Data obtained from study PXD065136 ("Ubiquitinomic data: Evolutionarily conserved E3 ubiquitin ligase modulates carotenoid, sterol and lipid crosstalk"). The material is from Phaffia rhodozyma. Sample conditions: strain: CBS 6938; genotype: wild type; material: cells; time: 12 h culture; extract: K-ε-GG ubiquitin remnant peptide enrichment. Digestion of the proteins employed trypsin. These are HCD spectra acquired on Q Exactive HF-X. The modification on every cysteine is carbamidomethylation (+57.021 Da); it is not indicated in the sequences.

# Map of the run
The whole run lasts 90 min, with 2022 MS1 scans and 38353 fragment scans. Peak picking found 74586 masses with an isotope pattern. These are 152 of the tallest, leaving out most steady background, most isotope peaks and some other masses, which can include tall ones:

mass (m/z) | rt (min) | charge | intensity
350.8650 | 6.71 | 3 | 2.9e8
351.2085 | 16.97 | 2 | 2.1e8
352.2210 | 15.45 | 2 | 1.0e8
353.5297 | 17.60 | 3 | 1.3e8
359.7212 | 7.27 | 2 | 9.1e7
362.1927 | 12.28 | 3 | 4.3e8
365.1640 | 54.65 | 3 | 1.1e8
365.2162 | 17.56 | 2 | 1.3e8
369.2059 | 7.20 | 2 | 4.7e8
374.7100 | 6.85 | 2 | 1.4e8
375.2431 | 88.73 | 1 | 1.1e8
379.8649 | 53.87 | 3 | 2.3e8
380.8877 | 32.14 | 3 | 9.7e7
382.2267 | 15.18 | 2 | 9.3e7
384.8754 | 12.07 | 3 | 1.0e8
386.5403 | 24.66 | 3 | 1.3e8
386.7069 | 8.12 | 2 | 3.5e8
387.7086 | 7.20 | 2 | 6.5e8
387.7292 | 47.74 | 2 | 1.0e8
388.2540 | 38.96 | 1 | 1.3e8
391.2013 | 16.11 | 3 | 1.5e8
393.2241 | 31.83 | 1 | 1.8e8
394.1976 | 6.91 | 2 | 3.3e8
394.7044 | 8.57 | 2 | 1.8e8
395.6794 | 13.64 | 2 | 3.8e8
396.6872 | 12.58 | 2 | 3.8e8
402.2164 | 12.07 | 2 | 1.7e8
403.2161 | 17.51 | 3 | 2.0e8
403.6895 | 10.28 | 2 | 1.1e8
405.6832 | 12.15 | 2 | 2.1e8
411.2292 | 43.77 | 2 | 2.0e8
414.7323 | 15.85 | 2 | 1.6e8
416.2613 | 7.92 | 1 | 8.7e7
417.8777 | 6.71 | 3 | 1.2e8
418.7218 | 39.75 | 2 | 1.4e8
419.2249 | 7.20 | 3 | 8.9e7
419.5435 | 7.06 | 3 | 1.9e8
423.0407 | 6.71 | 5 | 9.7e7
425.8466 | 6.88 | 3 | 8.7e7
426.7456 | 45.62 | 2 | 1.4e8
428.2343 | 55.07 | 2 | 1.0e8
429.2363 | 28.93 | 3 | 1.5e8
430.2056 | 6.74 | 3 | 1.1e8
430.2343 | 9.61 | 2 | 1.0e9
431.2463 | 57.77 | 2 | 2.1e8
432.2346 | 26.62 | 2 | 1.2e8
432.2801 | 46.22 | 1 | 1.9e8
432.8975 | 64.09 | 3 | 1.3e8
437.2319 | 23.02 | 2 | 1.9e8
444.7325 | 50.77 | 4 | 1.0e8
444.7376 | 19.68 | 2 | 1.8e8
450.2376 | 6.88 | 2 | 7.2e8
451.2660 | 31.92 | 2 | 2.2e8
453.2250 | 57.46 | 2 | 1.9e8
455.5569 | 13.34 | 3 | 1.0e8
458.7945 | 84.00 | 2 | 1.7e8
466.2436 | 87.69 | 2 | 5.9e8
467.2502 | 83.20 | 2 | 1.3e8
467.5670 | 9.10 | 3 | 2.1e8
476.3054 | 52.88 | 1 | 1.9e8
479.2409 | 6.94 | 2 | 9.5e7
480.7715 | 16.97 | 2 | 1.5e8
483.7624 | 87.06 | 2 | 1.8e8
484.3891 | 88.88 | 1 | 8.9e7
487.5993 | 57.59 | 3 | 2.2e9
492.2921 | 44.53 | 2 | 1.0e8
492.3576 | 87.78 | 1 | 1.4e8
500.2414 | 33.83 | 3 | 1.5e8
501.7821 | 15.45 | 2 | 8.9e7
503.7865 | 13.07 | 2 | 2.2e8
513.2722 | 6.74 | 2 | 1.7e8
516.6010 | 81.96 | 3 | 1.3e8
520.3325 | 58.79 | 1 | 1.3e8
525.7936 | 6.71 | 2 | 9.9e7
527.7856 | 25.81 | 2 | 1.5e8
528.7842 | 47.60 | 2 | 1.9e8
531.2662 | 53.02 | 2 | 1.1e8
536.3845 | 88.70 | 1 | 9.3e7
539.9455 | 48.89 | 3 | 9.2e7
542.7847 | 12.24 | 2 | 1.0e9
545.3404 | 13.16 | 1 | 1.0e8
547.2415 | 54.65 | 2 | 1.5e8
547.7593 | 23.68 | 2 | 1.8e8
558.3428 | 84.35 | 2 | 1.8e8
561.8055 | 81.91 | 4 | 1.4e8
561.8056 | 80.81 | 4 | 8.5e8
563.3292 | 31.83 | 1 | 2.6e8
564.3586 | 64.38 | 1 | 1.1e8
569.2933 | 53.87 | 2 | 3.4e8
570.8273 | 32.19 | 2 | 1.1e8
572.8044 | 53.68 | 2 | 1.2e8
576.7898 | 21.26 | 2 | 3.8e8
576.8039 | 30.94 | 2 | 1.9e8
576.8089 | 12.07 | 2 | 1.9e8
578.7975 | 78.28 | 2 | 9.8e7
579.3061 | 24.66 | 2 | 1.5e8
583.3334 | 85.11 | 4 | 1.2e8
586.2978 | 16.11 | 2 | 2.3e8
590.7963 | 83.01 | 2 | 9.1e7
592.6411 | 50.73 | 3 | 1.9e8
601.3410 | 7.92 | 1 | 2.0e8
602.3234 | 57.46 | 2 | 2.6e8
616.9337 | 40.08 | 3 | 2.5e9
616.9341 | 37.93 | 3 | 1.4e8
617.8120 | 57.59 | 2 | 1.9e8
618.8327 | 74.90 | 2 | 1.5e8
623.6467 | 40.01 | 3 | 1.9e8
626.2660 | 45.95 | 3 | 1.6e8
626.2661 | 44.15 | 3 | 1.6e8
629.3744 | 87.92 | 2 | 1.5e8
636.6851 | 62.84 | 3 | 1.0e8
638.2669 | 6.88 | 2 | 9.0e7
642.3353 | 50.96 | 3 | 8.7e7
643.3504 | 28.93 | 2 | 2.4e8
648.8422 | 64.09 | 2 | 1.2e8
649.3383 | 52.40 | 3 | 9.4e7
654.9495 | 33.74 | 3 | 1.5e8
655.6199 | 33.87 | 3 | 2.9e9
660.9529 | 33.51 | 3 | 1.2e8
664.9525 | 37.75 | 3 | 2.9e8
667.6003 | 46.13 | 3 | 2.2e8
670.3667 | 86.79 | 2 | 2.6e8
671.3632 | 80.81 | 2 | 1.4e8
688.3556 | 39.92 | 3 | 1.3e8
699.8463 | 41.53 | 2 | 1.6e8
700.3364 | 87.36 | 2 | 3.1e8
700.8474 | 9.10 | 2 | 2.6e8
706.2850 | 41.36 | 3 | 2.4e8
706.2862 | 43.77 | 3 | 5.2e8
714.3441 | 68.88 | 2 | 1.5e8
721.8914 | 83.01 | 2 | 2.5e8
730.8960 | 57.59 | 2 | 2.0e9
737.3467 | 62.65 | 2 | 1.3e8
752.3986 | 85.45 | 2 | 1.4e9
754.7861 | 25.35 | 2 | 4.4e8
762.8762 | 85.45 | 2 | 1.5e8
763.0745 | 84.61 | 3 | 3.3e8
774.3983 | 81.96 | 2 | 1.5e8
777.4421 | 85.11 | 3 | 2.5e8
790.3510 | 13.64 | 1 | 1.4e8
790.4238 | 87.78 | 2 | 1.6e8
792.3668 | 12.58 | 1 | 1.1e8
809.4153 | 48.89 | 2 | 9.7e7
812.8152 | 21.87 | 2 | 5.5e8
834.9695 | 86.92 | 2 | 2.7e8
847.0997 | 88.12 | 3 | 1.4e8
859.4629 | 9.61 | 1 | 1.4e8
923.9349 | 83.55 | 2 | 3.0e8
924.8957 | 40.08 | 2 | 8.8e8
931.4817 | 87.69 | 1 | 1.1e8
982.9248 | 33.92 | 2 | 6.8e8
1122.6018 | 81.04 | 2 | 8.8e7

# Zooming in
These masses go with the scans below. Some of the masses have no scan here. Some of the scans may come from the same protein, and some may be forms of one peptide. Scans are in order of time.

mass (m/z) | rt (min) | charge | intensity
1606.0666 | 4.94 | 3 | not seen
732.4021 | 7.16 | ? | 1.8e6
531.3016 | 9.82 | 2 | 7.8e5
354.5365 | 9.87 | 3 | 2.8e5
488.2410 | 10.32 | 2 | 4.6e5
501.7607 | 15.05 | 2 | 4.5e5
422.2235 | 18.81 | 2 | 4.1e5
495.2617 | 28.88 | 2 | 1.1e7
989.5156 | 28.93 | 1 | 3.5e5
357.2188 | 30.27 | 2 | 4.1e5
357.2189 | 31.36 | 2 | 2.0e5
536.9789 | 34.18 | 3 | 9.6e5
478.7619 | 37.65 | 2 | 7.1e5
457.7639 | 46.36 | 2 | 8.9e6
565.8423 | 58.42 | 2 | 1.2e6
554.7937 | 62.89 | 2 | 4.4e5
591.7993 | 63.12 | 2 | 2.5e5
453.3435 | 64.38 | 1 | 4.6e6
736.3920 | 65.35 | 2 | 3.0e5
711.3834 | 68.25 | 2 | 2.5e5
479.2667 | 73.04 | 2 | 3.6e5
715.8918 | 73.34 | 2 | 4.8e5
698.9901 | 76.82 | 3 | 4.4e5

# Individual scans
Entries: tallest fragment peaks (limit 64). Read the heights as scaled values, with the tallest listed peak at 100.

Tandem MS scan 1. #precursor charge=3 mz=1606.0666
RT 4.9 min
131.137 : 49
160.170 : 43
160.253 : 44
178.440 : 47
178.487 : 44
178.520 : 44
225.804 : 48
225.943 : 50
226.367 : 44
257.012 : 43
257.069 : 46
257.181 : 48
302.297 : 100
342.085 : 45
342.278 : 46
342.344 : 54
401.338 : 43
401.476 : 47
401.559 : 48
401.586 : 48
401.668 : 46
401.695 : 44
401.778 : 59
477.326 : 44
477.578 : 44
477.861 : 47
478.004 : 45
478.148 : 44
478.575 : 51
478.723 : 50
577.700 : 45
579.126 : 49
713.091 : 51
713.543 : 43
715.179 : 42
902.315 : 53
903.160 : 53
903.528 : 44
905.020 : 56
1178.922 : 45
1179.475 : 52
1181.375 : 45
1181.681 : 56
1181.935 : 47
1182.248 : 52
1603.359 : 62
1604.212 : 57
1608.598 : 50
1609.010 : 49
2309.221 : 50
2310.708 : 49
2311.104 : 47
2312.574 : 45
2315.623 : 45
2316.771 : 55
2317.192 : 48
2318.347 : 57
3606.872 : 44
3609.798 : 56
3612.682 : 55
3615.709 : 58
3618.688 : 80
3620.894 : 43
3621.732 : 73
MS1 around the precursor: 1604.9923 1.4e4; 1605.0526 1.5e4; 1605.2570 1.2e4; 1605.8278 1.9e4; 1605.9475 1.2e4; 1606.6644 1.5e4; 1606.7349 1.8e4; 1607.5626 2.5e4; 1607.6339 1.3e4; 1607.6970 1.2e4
Assignments: nothing assigned
Leading candidate: no peptide assigned

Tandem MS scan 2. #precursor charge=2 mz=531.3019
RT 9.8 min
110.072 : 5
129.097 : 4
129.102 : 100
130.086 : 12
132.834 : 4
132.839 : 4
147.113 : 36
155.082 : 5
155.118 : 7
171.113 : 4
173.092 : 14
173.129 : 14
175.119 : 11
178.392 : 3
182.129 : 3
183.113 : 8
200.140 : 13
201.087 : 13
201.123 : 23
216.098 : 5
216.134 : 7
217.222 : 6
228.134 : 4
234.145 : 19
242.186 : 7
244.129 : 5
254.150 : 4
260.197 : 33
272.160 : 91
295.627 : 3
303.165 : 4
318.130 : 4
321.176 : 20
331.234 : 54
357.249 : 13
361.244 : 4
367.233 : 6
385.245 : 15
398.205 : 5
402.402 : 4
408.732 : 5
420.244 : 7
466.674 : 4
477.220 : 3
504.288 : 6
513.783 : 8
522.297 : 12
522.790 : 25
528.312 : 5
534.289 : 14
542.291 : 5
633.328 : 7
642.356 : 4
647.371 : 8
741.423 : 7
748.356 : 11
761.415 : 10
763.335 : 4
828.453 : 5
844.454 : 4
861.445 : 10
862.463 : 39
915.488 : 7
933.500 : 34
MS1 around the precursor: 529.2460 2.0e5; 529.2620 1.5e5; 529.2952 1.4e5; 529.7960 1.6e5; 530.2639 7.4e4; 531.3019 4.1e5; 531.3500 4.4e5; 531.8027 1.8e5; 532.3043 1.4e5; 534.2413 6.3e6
Assignments:
y1-H2O 129.102
y1-NH3 130.086
y1 147.113
b2-H2O 182.129
b2-NH3 183.113
b2 200.140
y2-H2O 216.134
y2 234.145
y3-H2O 303.165
y3 321.176
b4-NH3 398.205
y4 420.244
p-H2O^2+ 522.297
p-NH3^2+ 522.790
b5 528.312
y5 534.289
b6 642.356
y6 647.371
b7 741.423
y7 761.415
b8 828.453
y8-H2O 844.454
y8 862.463
b9 915.488
y9 933.500
Leading candidate: KATNINVSSK [99%]

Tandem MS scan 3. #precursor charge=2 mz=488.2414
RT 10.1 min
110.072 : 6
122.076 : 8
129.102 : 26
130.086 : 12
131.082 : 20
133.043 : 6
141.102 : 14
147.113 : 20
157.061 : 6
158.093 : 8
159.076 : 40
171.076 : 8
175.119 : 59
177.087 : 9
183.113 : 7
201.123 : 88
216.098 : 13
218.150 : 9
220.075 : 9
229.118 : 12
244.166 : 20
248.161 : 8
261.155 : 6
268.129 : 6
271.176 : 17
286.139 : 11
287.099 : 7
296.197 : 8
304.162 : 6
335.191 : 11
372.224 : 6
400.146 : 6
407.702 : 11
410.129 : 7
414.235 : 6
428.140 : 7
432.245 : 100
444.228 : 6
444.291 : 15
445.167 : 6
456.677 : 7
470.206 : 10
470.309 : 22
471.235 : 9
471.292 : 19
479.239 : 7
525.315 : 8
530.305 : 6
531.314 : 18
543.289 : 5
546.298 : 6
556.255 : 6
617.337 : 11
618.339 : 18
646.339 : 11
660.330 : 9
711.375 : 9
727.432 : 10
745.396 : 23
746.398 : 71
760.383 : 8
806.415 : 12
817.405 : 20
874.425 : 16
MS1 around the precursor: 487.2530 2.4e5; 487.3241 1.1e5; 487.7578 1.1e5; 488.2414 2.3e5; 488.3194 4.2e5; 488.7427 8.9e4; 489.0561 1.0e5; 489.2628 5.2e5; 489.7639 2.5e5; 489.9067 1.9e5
Assignments:
y1-H2O 129.102
y1-NH3 130.086
a2 131.082
y1 147.113
b2 159.076
b3 216.098
y2 248.161
int. PST-H2O 268.129
int. PST 286.139
int. GND 287.099
y3 335.191
y4-H2O 414.235
b5-NH3 428.140
y4 432.245
b5 445.167
p-H2O^2+ 479.239
y5 531.314
y6 646.339
y7 760.383
y8 817.405
y9 874.425
Leading candidate: TGGNDVPSTK [99%]

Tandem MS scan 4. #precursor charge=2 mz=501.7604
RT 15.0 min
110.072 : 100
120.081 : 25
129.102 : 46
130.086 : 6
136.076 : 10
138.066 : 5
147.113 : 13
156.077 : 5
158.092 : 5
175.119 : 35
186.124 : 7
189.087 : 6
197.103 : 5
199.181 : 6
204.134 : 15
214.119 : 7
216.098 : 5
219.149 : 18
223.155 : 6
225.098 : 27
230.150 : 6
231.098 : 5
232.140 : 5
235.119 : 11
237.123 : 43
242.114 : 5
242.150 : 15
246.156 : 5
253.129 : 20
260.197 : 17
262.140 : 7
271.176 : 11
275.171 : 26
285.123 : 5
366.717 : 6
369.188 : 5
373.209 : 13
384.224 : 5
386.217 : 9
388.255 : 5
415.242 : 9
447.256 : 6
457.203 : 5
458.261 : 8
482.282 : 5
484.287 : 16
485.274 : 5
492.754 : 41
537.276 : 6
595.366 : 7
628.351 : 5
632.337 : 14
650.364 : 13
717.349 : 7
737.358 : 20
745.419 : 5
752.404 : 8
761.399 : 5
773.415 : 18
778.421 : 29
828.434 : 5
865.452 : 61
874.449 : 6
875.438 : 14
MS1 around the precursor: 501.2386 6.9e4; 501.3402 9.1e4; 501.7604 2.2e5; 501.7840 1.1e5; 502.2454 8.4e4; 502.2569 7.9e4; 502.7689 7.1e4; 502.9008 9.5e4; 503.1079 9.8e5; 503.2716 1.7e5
Assignments:
Imm-H 110.072
Imm-Y 136.076
y1-NH3 158.092
y1 175.119
a2 197.103
b2 225.098
y2 246.156
p-H2O^2+ 492.754
y4 537.276
y5 650.364
y6-NH3 761.399
y6 778.421
y7 865.452
Leading candidate: HSQLQYAR [99%]

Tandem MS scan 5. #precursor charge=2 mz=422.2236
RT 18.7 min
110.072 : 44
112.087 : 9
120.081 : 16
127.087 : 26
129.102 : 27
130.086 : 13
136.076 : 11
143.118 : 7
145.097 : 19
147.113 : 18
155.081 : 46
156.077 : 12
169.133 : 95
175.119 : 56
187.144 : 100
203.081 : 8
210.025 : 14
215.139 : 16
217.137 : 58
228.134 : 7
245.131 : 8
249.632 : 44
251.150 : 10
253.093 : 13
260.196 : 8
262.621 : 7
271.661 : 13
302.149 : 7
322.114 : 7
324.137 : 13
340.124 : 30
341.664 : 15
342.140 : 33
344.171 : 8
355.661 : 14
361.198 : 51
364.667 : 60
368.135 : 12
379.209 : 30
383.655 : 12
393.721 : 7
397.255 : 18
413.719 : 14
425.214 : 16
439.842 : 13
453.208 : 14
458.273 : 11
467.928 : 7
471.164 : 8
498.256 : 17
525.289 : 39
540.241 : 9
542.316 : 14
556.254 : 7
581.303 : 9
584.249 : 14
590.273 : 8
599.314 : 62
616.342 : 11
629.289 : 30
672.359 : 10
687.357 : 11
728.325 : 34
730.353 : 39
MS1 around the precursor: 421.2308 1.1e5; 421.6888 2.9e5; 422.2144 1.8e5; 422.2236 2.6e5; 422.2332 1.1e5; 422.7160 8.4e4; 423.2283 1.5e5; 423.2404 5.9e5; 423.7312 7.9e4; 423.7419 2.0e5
Assignments:
Imm-H 110.072
y1-H2O 129.102
y1-NH3 130.086
y1 147.113
a2 217.137
b2 245.131
y2 260.196
int. SDH-H2O 322.114
int. SDH 340.124
y3 397.255
int. SDHL 453.208
int. MSDH 471.164
a5 556.254
y5-H2O 581.303
b5 584.249
y5 599.314
y6 730.353
Leading candidate: LMSDHLK [98%]

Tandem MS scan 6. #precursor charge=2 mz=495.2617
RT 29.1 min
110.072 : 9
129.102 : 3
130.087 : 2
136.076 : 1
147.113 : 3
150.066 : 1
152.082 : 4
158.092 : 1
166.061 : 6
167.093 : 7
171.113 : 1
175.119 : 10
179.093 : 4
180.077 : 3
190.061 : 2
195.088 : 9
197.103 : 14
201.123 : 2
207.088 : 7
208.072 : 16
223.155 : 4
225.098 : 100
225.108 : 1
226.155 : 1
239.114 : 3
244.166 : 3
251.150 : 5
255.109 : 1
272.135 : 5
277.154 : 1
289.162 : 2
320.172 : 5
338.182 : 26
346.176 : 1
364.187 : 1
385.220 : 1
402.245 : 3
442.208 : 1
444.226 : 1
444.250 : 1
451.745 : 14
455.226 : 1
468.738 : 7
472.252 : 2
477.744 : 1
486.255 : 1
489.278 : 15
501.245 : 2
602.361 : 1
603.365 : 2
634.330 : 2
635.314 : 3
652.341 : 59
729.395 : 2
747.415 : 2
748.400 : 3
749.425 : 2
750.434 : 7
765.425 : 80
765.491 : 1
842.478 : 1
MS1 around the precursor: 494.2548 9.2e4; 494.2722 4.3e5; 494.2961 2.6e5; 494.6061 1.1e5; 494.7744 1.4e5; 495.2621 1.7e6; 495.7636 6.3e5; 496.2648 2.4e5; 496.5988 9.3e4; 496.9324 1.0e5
Assignments:
Imm-H 110.072
Imm-Y 136.076
y1-NH3 158.092
y1 175.119
a2 197.103
int. SL 201.123
b2-H2O 207.088
int. HL-CO 223.155
b2 225.098
int. HL 251.150
y2-NH3 272.135
int. LY 277.154
y2 289.162
b3-H2O 320.172
b3 338.182
int. LYS-H2O 346.176
int. LYS 364.187
y3-NH3 385.220
y3 402.245
y7^2+ 451.745
y4-NH3 472.252
p-H2O^2+ 486.255
y4 489.278
b4 501.245
y5-H2O 634.330
y5-NH3 635.314
y5 652.341
y6-H2O 747.415
y6-NH3 748.400
y6 765.425
Leading candidate: SHLYSLNR [99%]

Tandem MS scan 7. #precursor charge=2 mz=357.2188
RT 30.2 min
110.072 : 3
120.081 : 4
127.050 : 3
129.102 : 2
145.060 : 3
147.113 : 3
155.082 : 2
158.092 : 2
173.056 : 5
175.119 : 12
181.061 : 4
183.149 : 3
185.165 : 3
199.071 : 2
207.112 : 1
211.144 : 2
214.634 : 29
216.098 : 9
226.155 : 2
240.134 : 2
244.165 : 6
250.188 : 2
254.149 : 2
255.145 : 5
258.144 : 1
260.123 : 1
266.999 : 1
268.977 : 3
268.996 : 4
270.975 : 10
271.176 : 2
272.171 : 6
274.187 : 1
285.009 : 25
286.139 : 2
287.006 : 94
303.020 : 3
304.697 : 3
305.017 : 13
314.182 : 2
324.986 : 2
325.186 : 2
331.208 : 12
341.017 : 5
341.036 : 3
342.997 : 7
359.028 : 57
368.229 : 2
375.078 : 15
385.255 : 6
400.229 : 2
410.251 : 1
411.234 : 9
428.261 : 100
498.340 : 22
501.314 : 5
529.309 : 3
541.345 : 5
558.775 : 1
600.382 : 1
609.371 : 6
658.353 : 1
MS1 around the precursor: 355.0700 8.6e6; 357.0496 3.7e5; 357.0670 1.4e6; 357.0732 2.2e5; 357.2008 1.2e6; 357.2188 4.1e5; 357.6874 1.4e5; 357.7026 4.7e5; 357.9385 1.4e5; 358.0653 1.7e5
Assignments: nothing assigned
Leading candidate: unknown

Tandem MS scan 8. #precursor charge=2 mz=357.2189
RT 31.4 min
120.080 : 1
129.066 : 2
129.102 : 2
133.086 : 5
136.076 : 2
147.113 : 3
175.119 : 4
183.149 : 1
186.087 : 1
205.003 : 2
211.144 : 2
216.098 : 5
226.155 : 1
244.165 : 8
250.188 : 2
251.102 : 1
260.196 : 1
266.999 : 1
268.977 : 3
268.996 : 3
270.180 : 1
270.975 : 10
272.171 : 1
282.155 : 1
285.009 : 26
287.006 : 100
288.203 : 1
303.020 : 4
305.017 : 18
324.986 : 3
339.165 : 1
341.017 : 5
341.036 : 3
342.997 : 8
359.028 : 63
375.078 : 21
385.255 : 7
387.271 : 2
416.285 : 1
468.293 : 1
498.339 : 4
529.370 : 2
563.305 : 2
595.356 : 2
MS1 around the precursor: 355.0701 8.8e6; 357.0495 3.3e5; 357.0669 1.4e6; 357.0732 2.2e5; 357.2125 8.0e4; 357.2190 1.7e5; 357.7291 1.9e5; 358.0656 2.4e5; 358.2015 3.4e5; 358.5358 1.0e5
Assignments:
y1 175.119
b3 216.098
y2 288.203
y3 385.255
y4 498.339
Leading candidate: SAGLPIR [50%]

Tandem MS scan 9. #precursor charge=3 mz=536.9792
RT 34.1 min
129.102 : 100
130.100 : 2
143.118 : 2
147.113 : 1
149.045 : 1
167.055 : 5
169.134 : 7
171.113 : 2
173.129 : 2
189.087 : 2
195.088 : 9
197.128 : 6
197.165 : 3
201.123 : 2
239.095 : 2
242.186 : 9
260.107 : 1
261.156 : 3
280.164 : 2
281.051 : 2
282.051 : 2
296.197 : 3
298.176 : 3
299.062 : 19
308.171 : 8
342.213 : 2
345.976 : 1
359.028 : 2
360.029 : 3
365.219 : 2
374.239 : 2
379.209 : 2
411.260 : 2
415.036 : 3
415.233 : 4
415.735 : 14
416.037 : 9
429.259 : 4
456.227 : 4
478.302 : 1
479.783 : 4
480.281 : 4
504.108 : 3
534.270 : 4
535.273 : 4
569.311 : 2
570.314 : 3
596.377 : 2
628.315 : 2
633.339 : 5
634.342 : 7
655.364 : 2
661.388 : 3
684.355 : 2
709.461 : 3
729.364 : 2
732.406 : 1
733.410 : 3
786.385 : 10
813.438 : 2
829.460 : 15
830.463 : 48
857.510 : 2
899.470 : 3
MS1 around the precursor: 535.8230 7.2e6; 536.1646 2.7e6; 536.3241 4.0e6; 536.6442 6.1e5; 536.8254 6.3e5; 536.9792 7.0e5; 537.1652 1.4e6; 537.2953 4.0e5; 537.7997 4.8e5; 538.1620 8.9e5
Assignments:
a2 143.118
b2 171.113
b5-NH3 480.281
b6 596.377
y5 628.315
y12^2+ 655.364
b7 709.461
y6 729.364
y7 786.385
y8 899.470
Leading candidate: AVKPTVLIGTSTHQR via the M+1 peak [85%]

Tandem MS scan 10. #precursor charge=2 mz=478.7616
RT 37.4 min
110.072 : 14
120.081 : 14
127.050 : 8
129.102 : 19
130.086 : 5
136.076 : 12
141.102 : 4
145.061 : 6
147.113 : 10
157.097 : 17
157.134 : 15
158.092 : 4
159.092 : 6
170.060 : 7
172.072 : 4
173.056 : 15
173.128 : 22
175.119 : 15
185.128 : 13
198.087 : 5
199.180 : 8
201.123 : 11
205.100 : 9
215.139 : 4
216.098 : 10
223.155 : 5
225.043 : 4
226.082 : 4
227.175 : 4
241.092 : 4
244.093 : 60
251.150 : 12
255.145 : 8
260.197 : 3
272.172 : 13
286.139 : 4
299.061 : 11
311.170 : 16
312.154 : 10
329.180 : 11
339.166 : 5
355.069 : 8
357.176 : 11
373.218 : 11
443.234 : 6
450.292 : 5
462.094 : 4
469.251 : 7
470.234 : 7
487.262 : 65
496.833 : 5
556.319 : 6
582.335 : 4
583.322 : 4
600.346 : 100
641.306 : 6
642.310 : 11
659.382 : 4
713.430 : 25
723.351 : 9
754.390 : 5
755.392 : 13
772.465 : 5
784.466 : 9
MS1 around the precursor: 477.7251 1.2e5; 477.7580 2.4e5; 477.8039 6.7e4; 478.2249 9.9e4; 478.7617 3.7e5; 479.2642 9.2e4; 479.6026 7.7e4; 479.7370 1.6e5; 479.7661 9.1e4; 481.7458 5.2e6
Assignments:
a2 145.061
int. AL-CO 157.134
y1-NH3 158.092
b2 173.056
y1 175.119
int. AL 185.128
int. LL-CO 199.180
a3 216.098
b3-H2O 226.082
int. LL 227.175
b3 244.093
y2-NH3 255.145
y2 272.172
a4 329.180
b4-H2O 339.166
b4 357.176
y3 373.218
y4-H2O 469.251
y4-NH3 470.234
y4 487.262
y5-H2O 582.335
y5-NH3 583.322
y5 600.346
y6 713.430
y7 784.466
Leading candidate: GDALLNTPR [99%]

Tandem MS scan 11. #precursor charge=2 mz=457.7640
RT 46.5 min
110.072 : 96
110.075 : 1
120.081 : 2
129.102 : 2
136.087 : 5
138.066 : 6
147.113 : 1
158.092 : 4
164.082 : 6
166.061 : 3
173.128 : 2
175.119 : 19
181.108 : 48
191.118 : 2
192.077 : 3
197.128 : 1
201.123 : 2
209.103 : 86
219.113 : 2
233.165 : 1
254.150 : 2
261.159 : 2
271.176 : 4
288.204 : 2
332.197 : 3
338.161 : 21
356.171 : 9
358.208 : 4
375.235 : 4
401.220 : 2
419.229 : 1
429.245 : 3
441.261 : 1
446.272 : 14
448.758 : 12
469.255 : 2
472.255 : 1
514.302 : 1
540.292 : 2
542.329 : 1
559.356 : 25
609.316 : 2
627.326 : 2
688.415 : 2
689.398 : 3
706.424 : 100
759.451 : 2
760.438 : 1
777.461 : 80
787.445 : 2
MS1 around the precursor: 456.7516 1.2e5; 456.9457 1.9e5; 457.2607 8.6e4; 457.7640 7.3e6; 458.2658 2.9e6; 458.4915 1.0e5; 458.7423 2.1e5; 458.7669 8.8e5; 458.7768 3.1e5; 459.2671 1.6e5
Assignments:
Imm-H 110.072
Imm-F 120.081
y1-NH3 158.092
int. SL-CO 173.128
y1 175.119
a2 181.108
int. AF-CO 191.118
int. SL 201.123
b2 209.103
int. AF 219.113
int. FL-CO 233.165
int. FL 261.159
y2-NH3 271.176
y2 288.204
int. AFL 332.197
b3-H2O 338.161
b3 356.171
y3-NH3 358.208
y3 375.235
int. FLAS 419.229
y4-NH3 429.245
a4 441.261
y4 446.272
p-H2O^2+ 448.758
b4 469.255
b5 540.292
y5-NH3 542.329
y5 559.356
b6-H2O 609.316
b6 627.326
y6-H2O 688.415
y6-NH3 689.398
y6 706.424
y7-H2O 759.451
y7-NH3 760.438
y7 777.461
Leading candidate: HAFLASLR [99%]

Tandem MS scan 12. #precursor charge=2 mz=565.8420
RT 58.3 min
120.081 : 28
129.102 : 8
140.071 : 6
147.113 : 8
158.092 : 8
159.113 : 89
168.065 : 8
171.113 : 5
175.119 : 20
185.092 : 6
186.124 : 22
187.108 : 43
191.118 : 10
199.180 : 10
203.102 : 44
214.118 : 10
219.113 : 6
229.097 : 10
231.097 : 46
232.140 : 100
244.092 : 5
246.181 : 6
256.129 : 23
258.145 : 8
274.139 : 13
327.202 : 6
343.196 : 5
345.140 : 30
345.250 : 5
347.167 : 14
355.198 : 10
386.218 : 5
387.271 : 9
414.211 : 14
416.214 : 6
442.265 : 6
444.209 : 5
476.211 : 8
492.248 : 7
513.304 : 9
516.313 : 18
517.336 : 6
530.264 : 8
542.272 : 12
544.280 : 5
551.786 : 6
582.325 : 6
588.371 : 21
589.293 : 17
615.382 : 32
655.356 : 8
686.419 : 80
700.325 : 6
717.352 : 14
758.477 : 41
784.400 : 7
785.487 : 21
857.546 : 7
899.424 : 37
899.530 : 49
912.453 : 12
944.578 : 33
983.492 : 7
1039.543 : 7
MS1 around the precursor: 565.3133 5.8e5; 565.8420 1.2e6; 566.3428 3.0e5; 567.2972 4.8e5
Assignments:
y1-H2O 129.102
y1 147.113
a2 159.113
b2 187.108
y2 246.181
b3-H2O 256.129
int. SVA 258.145
b3 274.139
int. AVAT 343.196
y3 345.250
b4-H2O 355.198
y5 517.336
y6 588.371
y8 758.477
y9 857.546
y10 944.578
Leading candidate: SVSVAVATAVVK [99%]
Further peaks fit a co-eluting peptide: TENVAVELVR, charge 2, m/z 565.31; its peaks: y1 175.119, b2 231.097, b3 345.140, y3 387.271, b4 444.209, y4 516.313, y5 615.382, y6 686.419, y7 785.487, y8 899.530

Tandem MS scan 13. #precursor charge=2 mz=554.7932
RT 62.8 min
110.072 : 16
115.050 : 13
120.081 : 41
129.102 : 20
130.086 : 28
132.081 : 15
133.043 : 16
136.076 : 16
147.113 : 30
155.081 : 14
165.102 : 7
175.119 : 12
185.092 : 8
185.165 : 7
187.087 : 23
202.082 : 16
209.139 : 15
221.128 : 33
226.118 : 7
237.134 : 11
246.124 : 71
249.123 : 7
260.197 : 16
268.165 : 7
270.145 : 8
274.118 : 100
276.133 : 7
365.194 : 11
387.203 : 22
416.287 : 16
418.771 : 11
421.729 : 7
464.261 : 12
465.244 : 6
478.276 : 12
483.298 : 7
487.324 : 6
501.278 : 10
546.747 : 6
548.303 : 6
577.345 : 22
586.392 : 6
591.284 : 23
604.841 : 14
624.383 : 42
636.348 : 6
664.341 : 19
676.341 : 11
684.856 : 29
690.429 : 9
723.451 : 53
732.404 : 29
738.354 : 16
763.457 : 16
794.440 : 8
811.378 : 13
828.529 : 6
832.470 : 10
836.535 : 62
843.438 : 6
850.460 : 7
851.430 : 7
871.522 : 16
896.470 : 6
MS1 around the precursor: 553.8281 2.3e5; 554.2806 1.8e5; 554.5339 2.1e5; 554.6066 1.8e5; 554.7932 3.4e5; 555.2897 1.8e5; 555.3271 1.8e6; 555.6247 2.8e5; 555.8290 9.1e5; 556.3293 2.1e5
Assignments:
Imm-F 120.081
y1-H2O 129.102
y1-NH3 130.086
y1 147.113
a2 221.128
b2 249.123
y4 465.244
y7 732.404
y8-NH3 843.438
Leading candidate: TFQPGLFNGK [90%]
Further peaks fit a co-eluting peptide: SWLVAHGVIK, charge 2, m/z 555.33; its peaks: y2 260.197, b2 274.118, b3 387.203, y4 416.287, y6 624.383, y7 723.451, y8 836.535, b8 850.460

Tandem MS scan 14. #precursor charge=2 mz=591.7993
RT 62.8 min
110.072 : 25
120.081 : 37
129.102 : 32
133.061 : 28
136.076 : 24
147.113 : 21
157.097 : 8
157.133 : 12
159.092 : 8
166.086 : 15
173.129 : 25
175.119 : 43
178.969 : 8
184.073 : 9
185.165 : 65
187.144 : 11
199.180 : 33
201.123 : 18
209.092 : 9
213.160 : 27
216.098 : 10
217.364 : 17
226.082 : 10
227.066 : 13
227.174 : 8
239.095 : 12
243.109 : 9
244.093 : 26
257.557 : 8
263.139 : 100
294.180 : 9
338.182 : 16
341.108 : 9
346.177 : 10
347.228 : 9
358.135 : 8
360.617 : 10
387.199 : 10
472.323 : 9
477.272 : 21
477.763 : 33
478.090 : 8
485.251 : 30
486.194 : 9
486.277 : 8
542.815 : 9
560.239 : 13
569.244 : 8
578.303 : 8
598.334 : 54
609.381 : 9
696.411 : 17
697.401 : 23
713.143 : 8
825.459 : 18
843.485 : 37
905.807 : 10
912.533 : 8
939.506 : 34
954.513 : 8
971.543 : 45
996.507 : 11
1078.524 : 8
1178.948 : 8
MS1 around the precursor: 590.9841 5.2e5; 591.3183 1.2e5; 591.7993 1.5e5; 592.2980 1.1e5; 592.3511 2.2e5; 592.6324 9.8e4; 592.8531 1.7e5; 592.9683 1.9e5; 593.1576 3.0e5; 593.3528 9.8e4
Assignments:
Imm-F 120.081
Imm-Y 136.076
y1 175.119
a2 216.098
b2-H2O 226.082
b2-NH3 227.066
b2 244.093
y2 338.182
b3-NH3 341.108
b3 358.135
y3 485.251
b4 486.194
y4 598.334
y5 697.401
y6 825.459
y7 939.506
Leading candidate: DQNQVLFYR [99%]
Further peaks fit a co-eluting peptide: VIQFSHAILR, charge 2, m/z 592.35; its peaks: b2 213.160, y4 472.323, y5 609.381, y6 696.411, y7 843.485, y8 971.543

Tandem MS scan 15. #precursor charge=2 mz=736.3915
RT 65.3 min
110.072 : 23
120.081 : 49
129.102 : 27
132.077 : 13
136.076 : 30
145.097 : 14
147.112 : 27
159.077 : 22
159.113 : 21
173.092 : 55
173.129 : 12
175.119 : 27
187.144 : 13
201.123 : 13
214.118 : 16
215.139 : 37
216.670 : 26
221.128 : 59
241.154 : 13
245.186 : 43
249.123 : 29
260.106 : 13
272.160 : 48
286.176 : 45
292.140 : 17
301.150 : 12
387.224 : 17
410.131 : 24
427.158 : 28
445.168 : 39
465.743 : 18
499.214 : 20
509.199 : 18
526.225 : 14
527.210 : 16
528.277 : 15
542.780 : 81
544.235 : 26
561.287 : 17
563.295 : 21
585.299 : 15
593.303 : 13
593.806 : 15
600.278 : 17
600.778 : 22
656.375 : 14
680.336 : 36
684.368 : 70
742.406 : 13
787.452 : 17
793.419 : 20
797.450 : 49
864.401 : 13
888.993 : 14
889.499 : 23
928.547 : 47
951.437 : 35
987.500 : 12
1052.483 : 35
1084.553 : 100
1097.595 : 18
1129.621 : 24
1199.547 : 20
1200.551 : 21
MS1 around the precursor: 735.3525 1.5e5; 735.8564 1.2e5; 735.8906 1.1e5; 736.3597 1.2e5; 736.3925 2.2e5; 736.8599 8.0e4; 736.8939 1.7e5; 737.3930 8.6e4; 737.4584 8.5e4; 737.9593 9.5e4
Assignments:
Imm-H 110.072
Imm-F 120.081
a2 145.097
b2 173.092
y1 175.119
b3 286.176
int. PGH 292.140
b4 387.224
y8^2+ 465.743
y10^2+ 542.780
y11^2+ 593.303
y11^2+ isotope 593.806
y6 680.336
y7 793.419
y9 987.500
y10 1084.553
Leading candidate: TALTPGHITEAFGR via the M+1 peak [90%]
Further peaks fit a co-eluting peptide: TGIFTSWDQCKK, charge 2, m/z 735.86; its peaks: y1 147.112, b2 159.077, b3 272.160, y4 563.295, y6 864.401, y7 951.437, y8 1052.483, y9 1199.547

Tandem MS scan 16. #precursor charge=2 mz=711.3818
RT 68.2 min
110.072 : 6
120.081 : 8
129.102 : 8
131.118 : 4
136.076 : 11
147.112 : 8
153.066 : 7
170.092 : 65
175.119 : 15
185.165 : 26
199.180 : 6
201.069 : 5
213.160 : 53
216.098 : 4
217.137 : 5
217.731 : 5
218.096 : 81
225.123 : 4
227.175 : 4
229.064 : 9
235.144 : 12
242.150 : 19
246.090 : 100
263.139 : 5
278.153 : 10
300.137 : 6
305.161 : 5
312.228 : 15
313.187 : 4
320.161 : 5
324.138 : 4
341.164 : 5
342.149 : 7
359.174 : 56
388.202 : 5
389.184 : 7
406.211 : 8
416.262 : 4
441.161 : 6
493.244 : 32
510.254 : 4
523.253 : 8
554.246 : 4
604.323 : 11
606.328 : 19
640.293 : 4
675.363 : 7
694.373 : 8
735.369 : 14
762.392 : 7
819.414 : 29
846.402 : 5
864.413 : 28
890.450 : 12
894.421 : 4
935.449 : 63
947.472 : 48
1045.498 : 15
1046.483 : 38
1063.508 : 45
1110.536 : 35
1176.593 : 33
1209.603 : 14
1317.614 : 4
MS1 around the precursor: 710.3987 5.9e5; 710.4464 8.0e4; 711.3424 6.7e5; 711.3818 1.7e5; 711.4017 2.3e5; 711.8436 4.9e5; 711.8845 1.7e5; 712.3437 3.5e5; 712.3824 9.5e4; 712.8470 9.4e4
Assignments:
Imm-Y 136.076
y1 175.119
a2 185.165
b2 213.160
int. AGS 216.098
int. GIA 242.150
b3 312.228
int. VYG 320.161
y4 416.262
y6 604.323
y7 675.363
y8 762.392
y9 819.414
y10 890.450
y11 947.472
y12 1110.536
y13 1209.603
Leading candidate: IVVYGAGSAGMGIAR [99%]
Further peaks fit a co-eluting peptide: NMIQAEELSQMK, charge 2, m/z 711.34; its peaks: y1 147.112, b2 246.090, y2 278.153, b3 359.174, y3 406.211, y4 493.244, y5 606.328, y6 735.369, y7 864.413, y8 935.449, y9 1063.508, y10 1176.593

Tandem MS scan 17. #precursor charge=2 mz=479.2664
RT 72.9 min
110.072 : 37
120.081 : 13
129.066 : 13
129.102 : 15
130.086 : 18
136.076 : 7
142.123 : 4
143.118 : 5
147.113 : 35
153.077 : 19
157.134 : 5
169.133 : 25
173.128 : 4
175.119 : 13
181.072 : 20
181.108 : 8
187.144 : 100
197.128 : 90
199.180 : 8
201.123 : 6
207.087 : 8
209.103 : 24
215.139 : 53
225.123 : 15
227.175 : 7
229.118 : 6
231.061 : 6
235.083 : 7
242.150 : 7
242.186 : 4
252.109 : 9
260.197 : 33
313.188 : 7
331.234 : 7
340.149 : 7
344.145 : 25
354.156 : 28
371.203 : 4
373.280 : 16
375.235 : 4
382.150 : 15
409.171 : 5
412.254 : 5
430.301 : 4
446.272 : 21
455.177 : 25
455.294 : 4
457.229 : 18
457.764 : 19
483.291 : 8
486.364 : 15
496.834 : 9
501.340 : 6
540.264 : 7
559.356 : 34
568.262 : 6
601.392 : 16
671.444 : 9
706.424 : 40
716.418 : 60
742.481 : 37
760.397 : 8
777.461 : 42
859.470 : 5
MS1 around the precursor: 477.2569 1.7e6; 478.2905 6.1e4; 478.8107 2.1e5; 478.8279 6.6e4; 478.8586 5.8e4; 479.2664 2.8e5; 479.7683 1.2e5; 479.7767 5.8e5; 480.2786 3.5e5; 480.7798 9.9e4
Against scan 11, the neutral mass is about 43.00 Da heavier. Shared peaks include that scan's y1, y3, y4, y5, y6 and y7. Moved by the same mass: that scan's b2 to 252.109.
Assignments:
Imm-H 110.072
Imm-F 120.081
a1 153.077
y1 175.119
b1 181.072
b2 252.109
y3 375.235
y4 446.272
y5 559.356
y6 706.424
y7 777.461
Leading candidate: [+43.0058]-HAFLASLR [85%]

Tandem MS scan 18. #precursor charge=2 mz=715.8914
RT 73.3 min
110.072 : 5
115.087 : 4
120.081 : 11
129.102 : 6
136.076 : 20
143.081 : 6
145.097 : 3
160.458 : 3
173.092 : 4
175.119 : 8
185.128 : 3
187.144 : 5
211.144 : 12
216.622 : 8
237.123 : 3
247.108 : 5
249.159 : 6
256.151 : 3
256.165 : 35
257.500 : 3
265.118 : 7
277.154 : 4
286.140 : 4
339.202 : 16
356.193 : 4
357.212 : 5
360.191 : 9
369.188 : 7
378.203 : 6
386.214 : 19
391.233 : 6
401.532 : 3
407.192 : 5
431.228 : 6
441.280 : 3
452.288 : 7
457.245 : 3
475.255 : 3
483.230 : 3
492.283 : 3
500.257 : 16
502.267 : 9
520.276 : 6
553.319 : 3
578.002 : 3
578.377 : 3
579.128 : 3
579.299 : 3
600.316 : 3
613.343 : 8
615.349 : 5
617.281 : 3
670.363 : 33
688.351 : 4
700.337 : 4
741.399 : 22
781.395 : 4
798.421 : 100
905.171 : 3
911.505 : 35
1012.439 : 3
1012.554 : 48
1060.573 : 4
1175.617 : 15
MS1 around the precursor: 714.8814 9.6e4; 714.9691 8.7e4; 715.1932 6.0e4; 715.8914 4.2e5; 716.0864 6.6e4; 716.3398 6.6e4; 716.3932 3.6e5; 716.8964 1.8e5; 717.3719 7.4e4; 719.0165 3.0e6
Assignments:
a2 115.087
Imm-Y 136.076
b2 143.081
y1 175.119
int. AL 185.128
int. YT-CO 237.123
int. YT-H2O 247.108
int. LY-CO 249.159
b3 256.165
int. YT 265.118
int. LY 277.154
int. AGIN 356.193
int. LYT-H2O 360.191
y3-NH3 369.188
int. LYT 378.203
y3 386.214
y4-NH3 483.230
a5 492.283
y4 500.257
b5-H2O 502.267
b5 520.276
y5 613.343
b6-H2O 615.349
y6 670.363
y7 741.399
y8-NH3 781.395
y8 798.421
y9 911.505
y10 1012.554
y11 1175.617
Leading candidate: AALYTLGAGINPNR [99%]

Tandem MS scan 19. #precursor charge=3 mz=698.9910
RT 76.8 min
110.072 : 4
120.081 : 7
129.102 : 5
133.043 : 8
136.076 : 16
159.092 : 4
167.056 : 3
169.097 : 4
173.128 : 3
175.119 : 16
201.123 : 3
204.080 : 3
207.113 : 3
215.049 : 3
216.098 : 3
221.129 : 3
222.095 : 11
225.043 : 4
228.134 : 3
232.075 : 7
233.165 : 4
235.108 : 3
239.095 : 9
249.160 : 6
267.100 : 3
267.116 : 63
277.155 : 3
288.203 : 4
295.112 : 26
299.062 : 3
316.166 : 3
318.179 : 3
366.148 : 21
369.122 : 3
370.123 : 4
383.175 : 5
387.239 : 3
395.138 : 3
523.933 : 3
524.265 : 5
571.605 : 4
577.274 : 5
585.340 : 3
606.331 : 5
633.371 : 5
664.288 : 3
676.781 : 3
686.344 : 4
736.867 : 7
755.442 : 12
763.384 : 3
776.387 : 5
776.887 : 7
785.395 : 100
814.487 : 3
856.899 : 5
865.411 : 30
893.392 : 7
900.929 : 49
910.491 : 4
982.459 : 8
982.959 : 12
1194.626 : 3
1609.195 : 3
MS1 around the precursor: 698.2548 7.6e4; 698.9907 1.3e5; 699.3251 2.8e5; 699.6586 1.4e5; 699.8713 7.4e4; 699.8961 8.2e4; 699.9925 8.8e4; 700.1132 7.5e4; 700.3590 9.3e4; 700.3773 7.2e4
Assignments:
Imm-F 120.081
Imm-C(cam) 133.043
Imm-Y 136.076
y1 175.119
int. AC-CO 204.080
int. YA-CO 207.113
int. AC 232.075
int. YA 235.108
a2 267.116
y2 288.203
b2 295.112
b3 366.148
int. YAC 395.138
y14^3+ 577.274
y10^2+ 606.331
y5 633.371
y11^2+ 686.344
y12^2+ 736.867
y13-H2O^2+ 776.387
y13-NH3^2+ 776.887
y13^2+ 785.395
y14-NH3^2+ 856.899
y14^2+ 865.411
y15^2+ 900.929
y16^2+ 982.459
y16^2+ isotope 982.959
y10-NH3 1194.626
Leading candidate: MYACPTCSTSFRPTFIR [99%]

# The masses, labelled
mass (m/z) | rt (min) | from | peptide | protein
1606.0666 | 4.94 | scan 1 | not assigned | -
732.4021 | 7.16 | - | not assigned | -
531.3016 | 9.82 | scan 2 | KATNINVSSK | Malic enzyme (A0A0F7SWB5)
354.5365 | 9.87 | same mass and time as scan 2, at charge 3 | KATNINVSSK | Malic enzyme (A0A0F7SWB5)
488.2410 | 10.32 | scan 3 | TGGNDVPSTK | HIS3
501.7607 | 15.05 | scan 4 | HSQLQYAR | Malic enzyme (A0A0F7SWB5)
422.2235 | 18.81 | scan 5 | LMSDHLK | Malic enzyme (A0A0F7SWB5)
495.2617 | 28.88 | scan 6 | SHLYSLNR | Malic enzyme (A0A0F7SWB5)
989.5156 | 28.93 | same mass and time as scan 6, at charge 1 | SHLYSLNR | Malic enzyme (A0A0F7SWB5)
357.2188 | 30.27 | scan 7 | not assigned | -
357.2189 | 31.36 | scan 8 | SAGLPIR (uncertain) | HIS3, if the peptide is right
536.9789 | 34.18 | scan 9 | AVKPTVLIGTSTHQR via the M+1 peak | Malic enzyme (A0A0F7SWB5)
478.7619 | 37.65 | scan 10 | GDALLNTPR | Malic enzyme (A0A0F7SWB5)
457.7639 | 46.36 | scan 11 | HAFLASLR | Malic enzyme (A0A0F7SWB5)
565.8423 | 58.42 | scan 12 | SVSVAVATAVVK | Malic enzyme (A0A0F7SWB5)
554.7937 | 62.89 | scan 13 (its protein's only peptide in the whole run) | TFQPGLFNGK | 2,4-dienoyl-CoA reductase [(3E)-enoyl-CoA-producing] (A0A0F7SPB3) (rests on one peptide)
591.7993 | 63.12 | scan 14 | DQNQVLFYR | Malic enzyme (A0A0F7SWB5)
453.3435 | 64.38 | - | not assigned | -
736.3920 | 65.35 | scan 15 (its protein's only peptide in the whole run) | TALTPGHITEAFGR via the M+1 peak | Histone acetyltransferase PCAF/SAGA, subunit SUPT3H/SPT3 (A0A0F7SJL5) (rests on one peptide)
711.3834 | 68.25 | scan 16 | IVVYGAGSAGMGIAR | Malic enzyme (A0A0F7SWB5)
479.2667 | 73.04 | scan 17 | [+43.0058]-HAFLASLR | Malic enzyme (A0A0F7SWB5)
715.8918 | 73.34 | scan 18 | AALYTLGAGINPNR | Malic enzyme (A0A0F7SWB5)
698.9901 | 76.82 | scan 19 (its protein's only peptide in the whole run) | MYACPTCSTSFRPTFIR | Uncharacterized conserved protein (A0A0F7SSC2) (rests on one peptide)

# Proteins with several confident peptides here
- Scans 2, 4, 5, 6, 9, 10, 11, 12, 14, 16, 17 and 18: 11 peptides of Malic enzyme (A0A0F7SWB5, Phaffia rhodozyma). These scans cover residues 27-36, 49-57, 106-129, 173-180, 227-240, 349-363, 403-410, 436-450 and 574-585 of its 626 residues.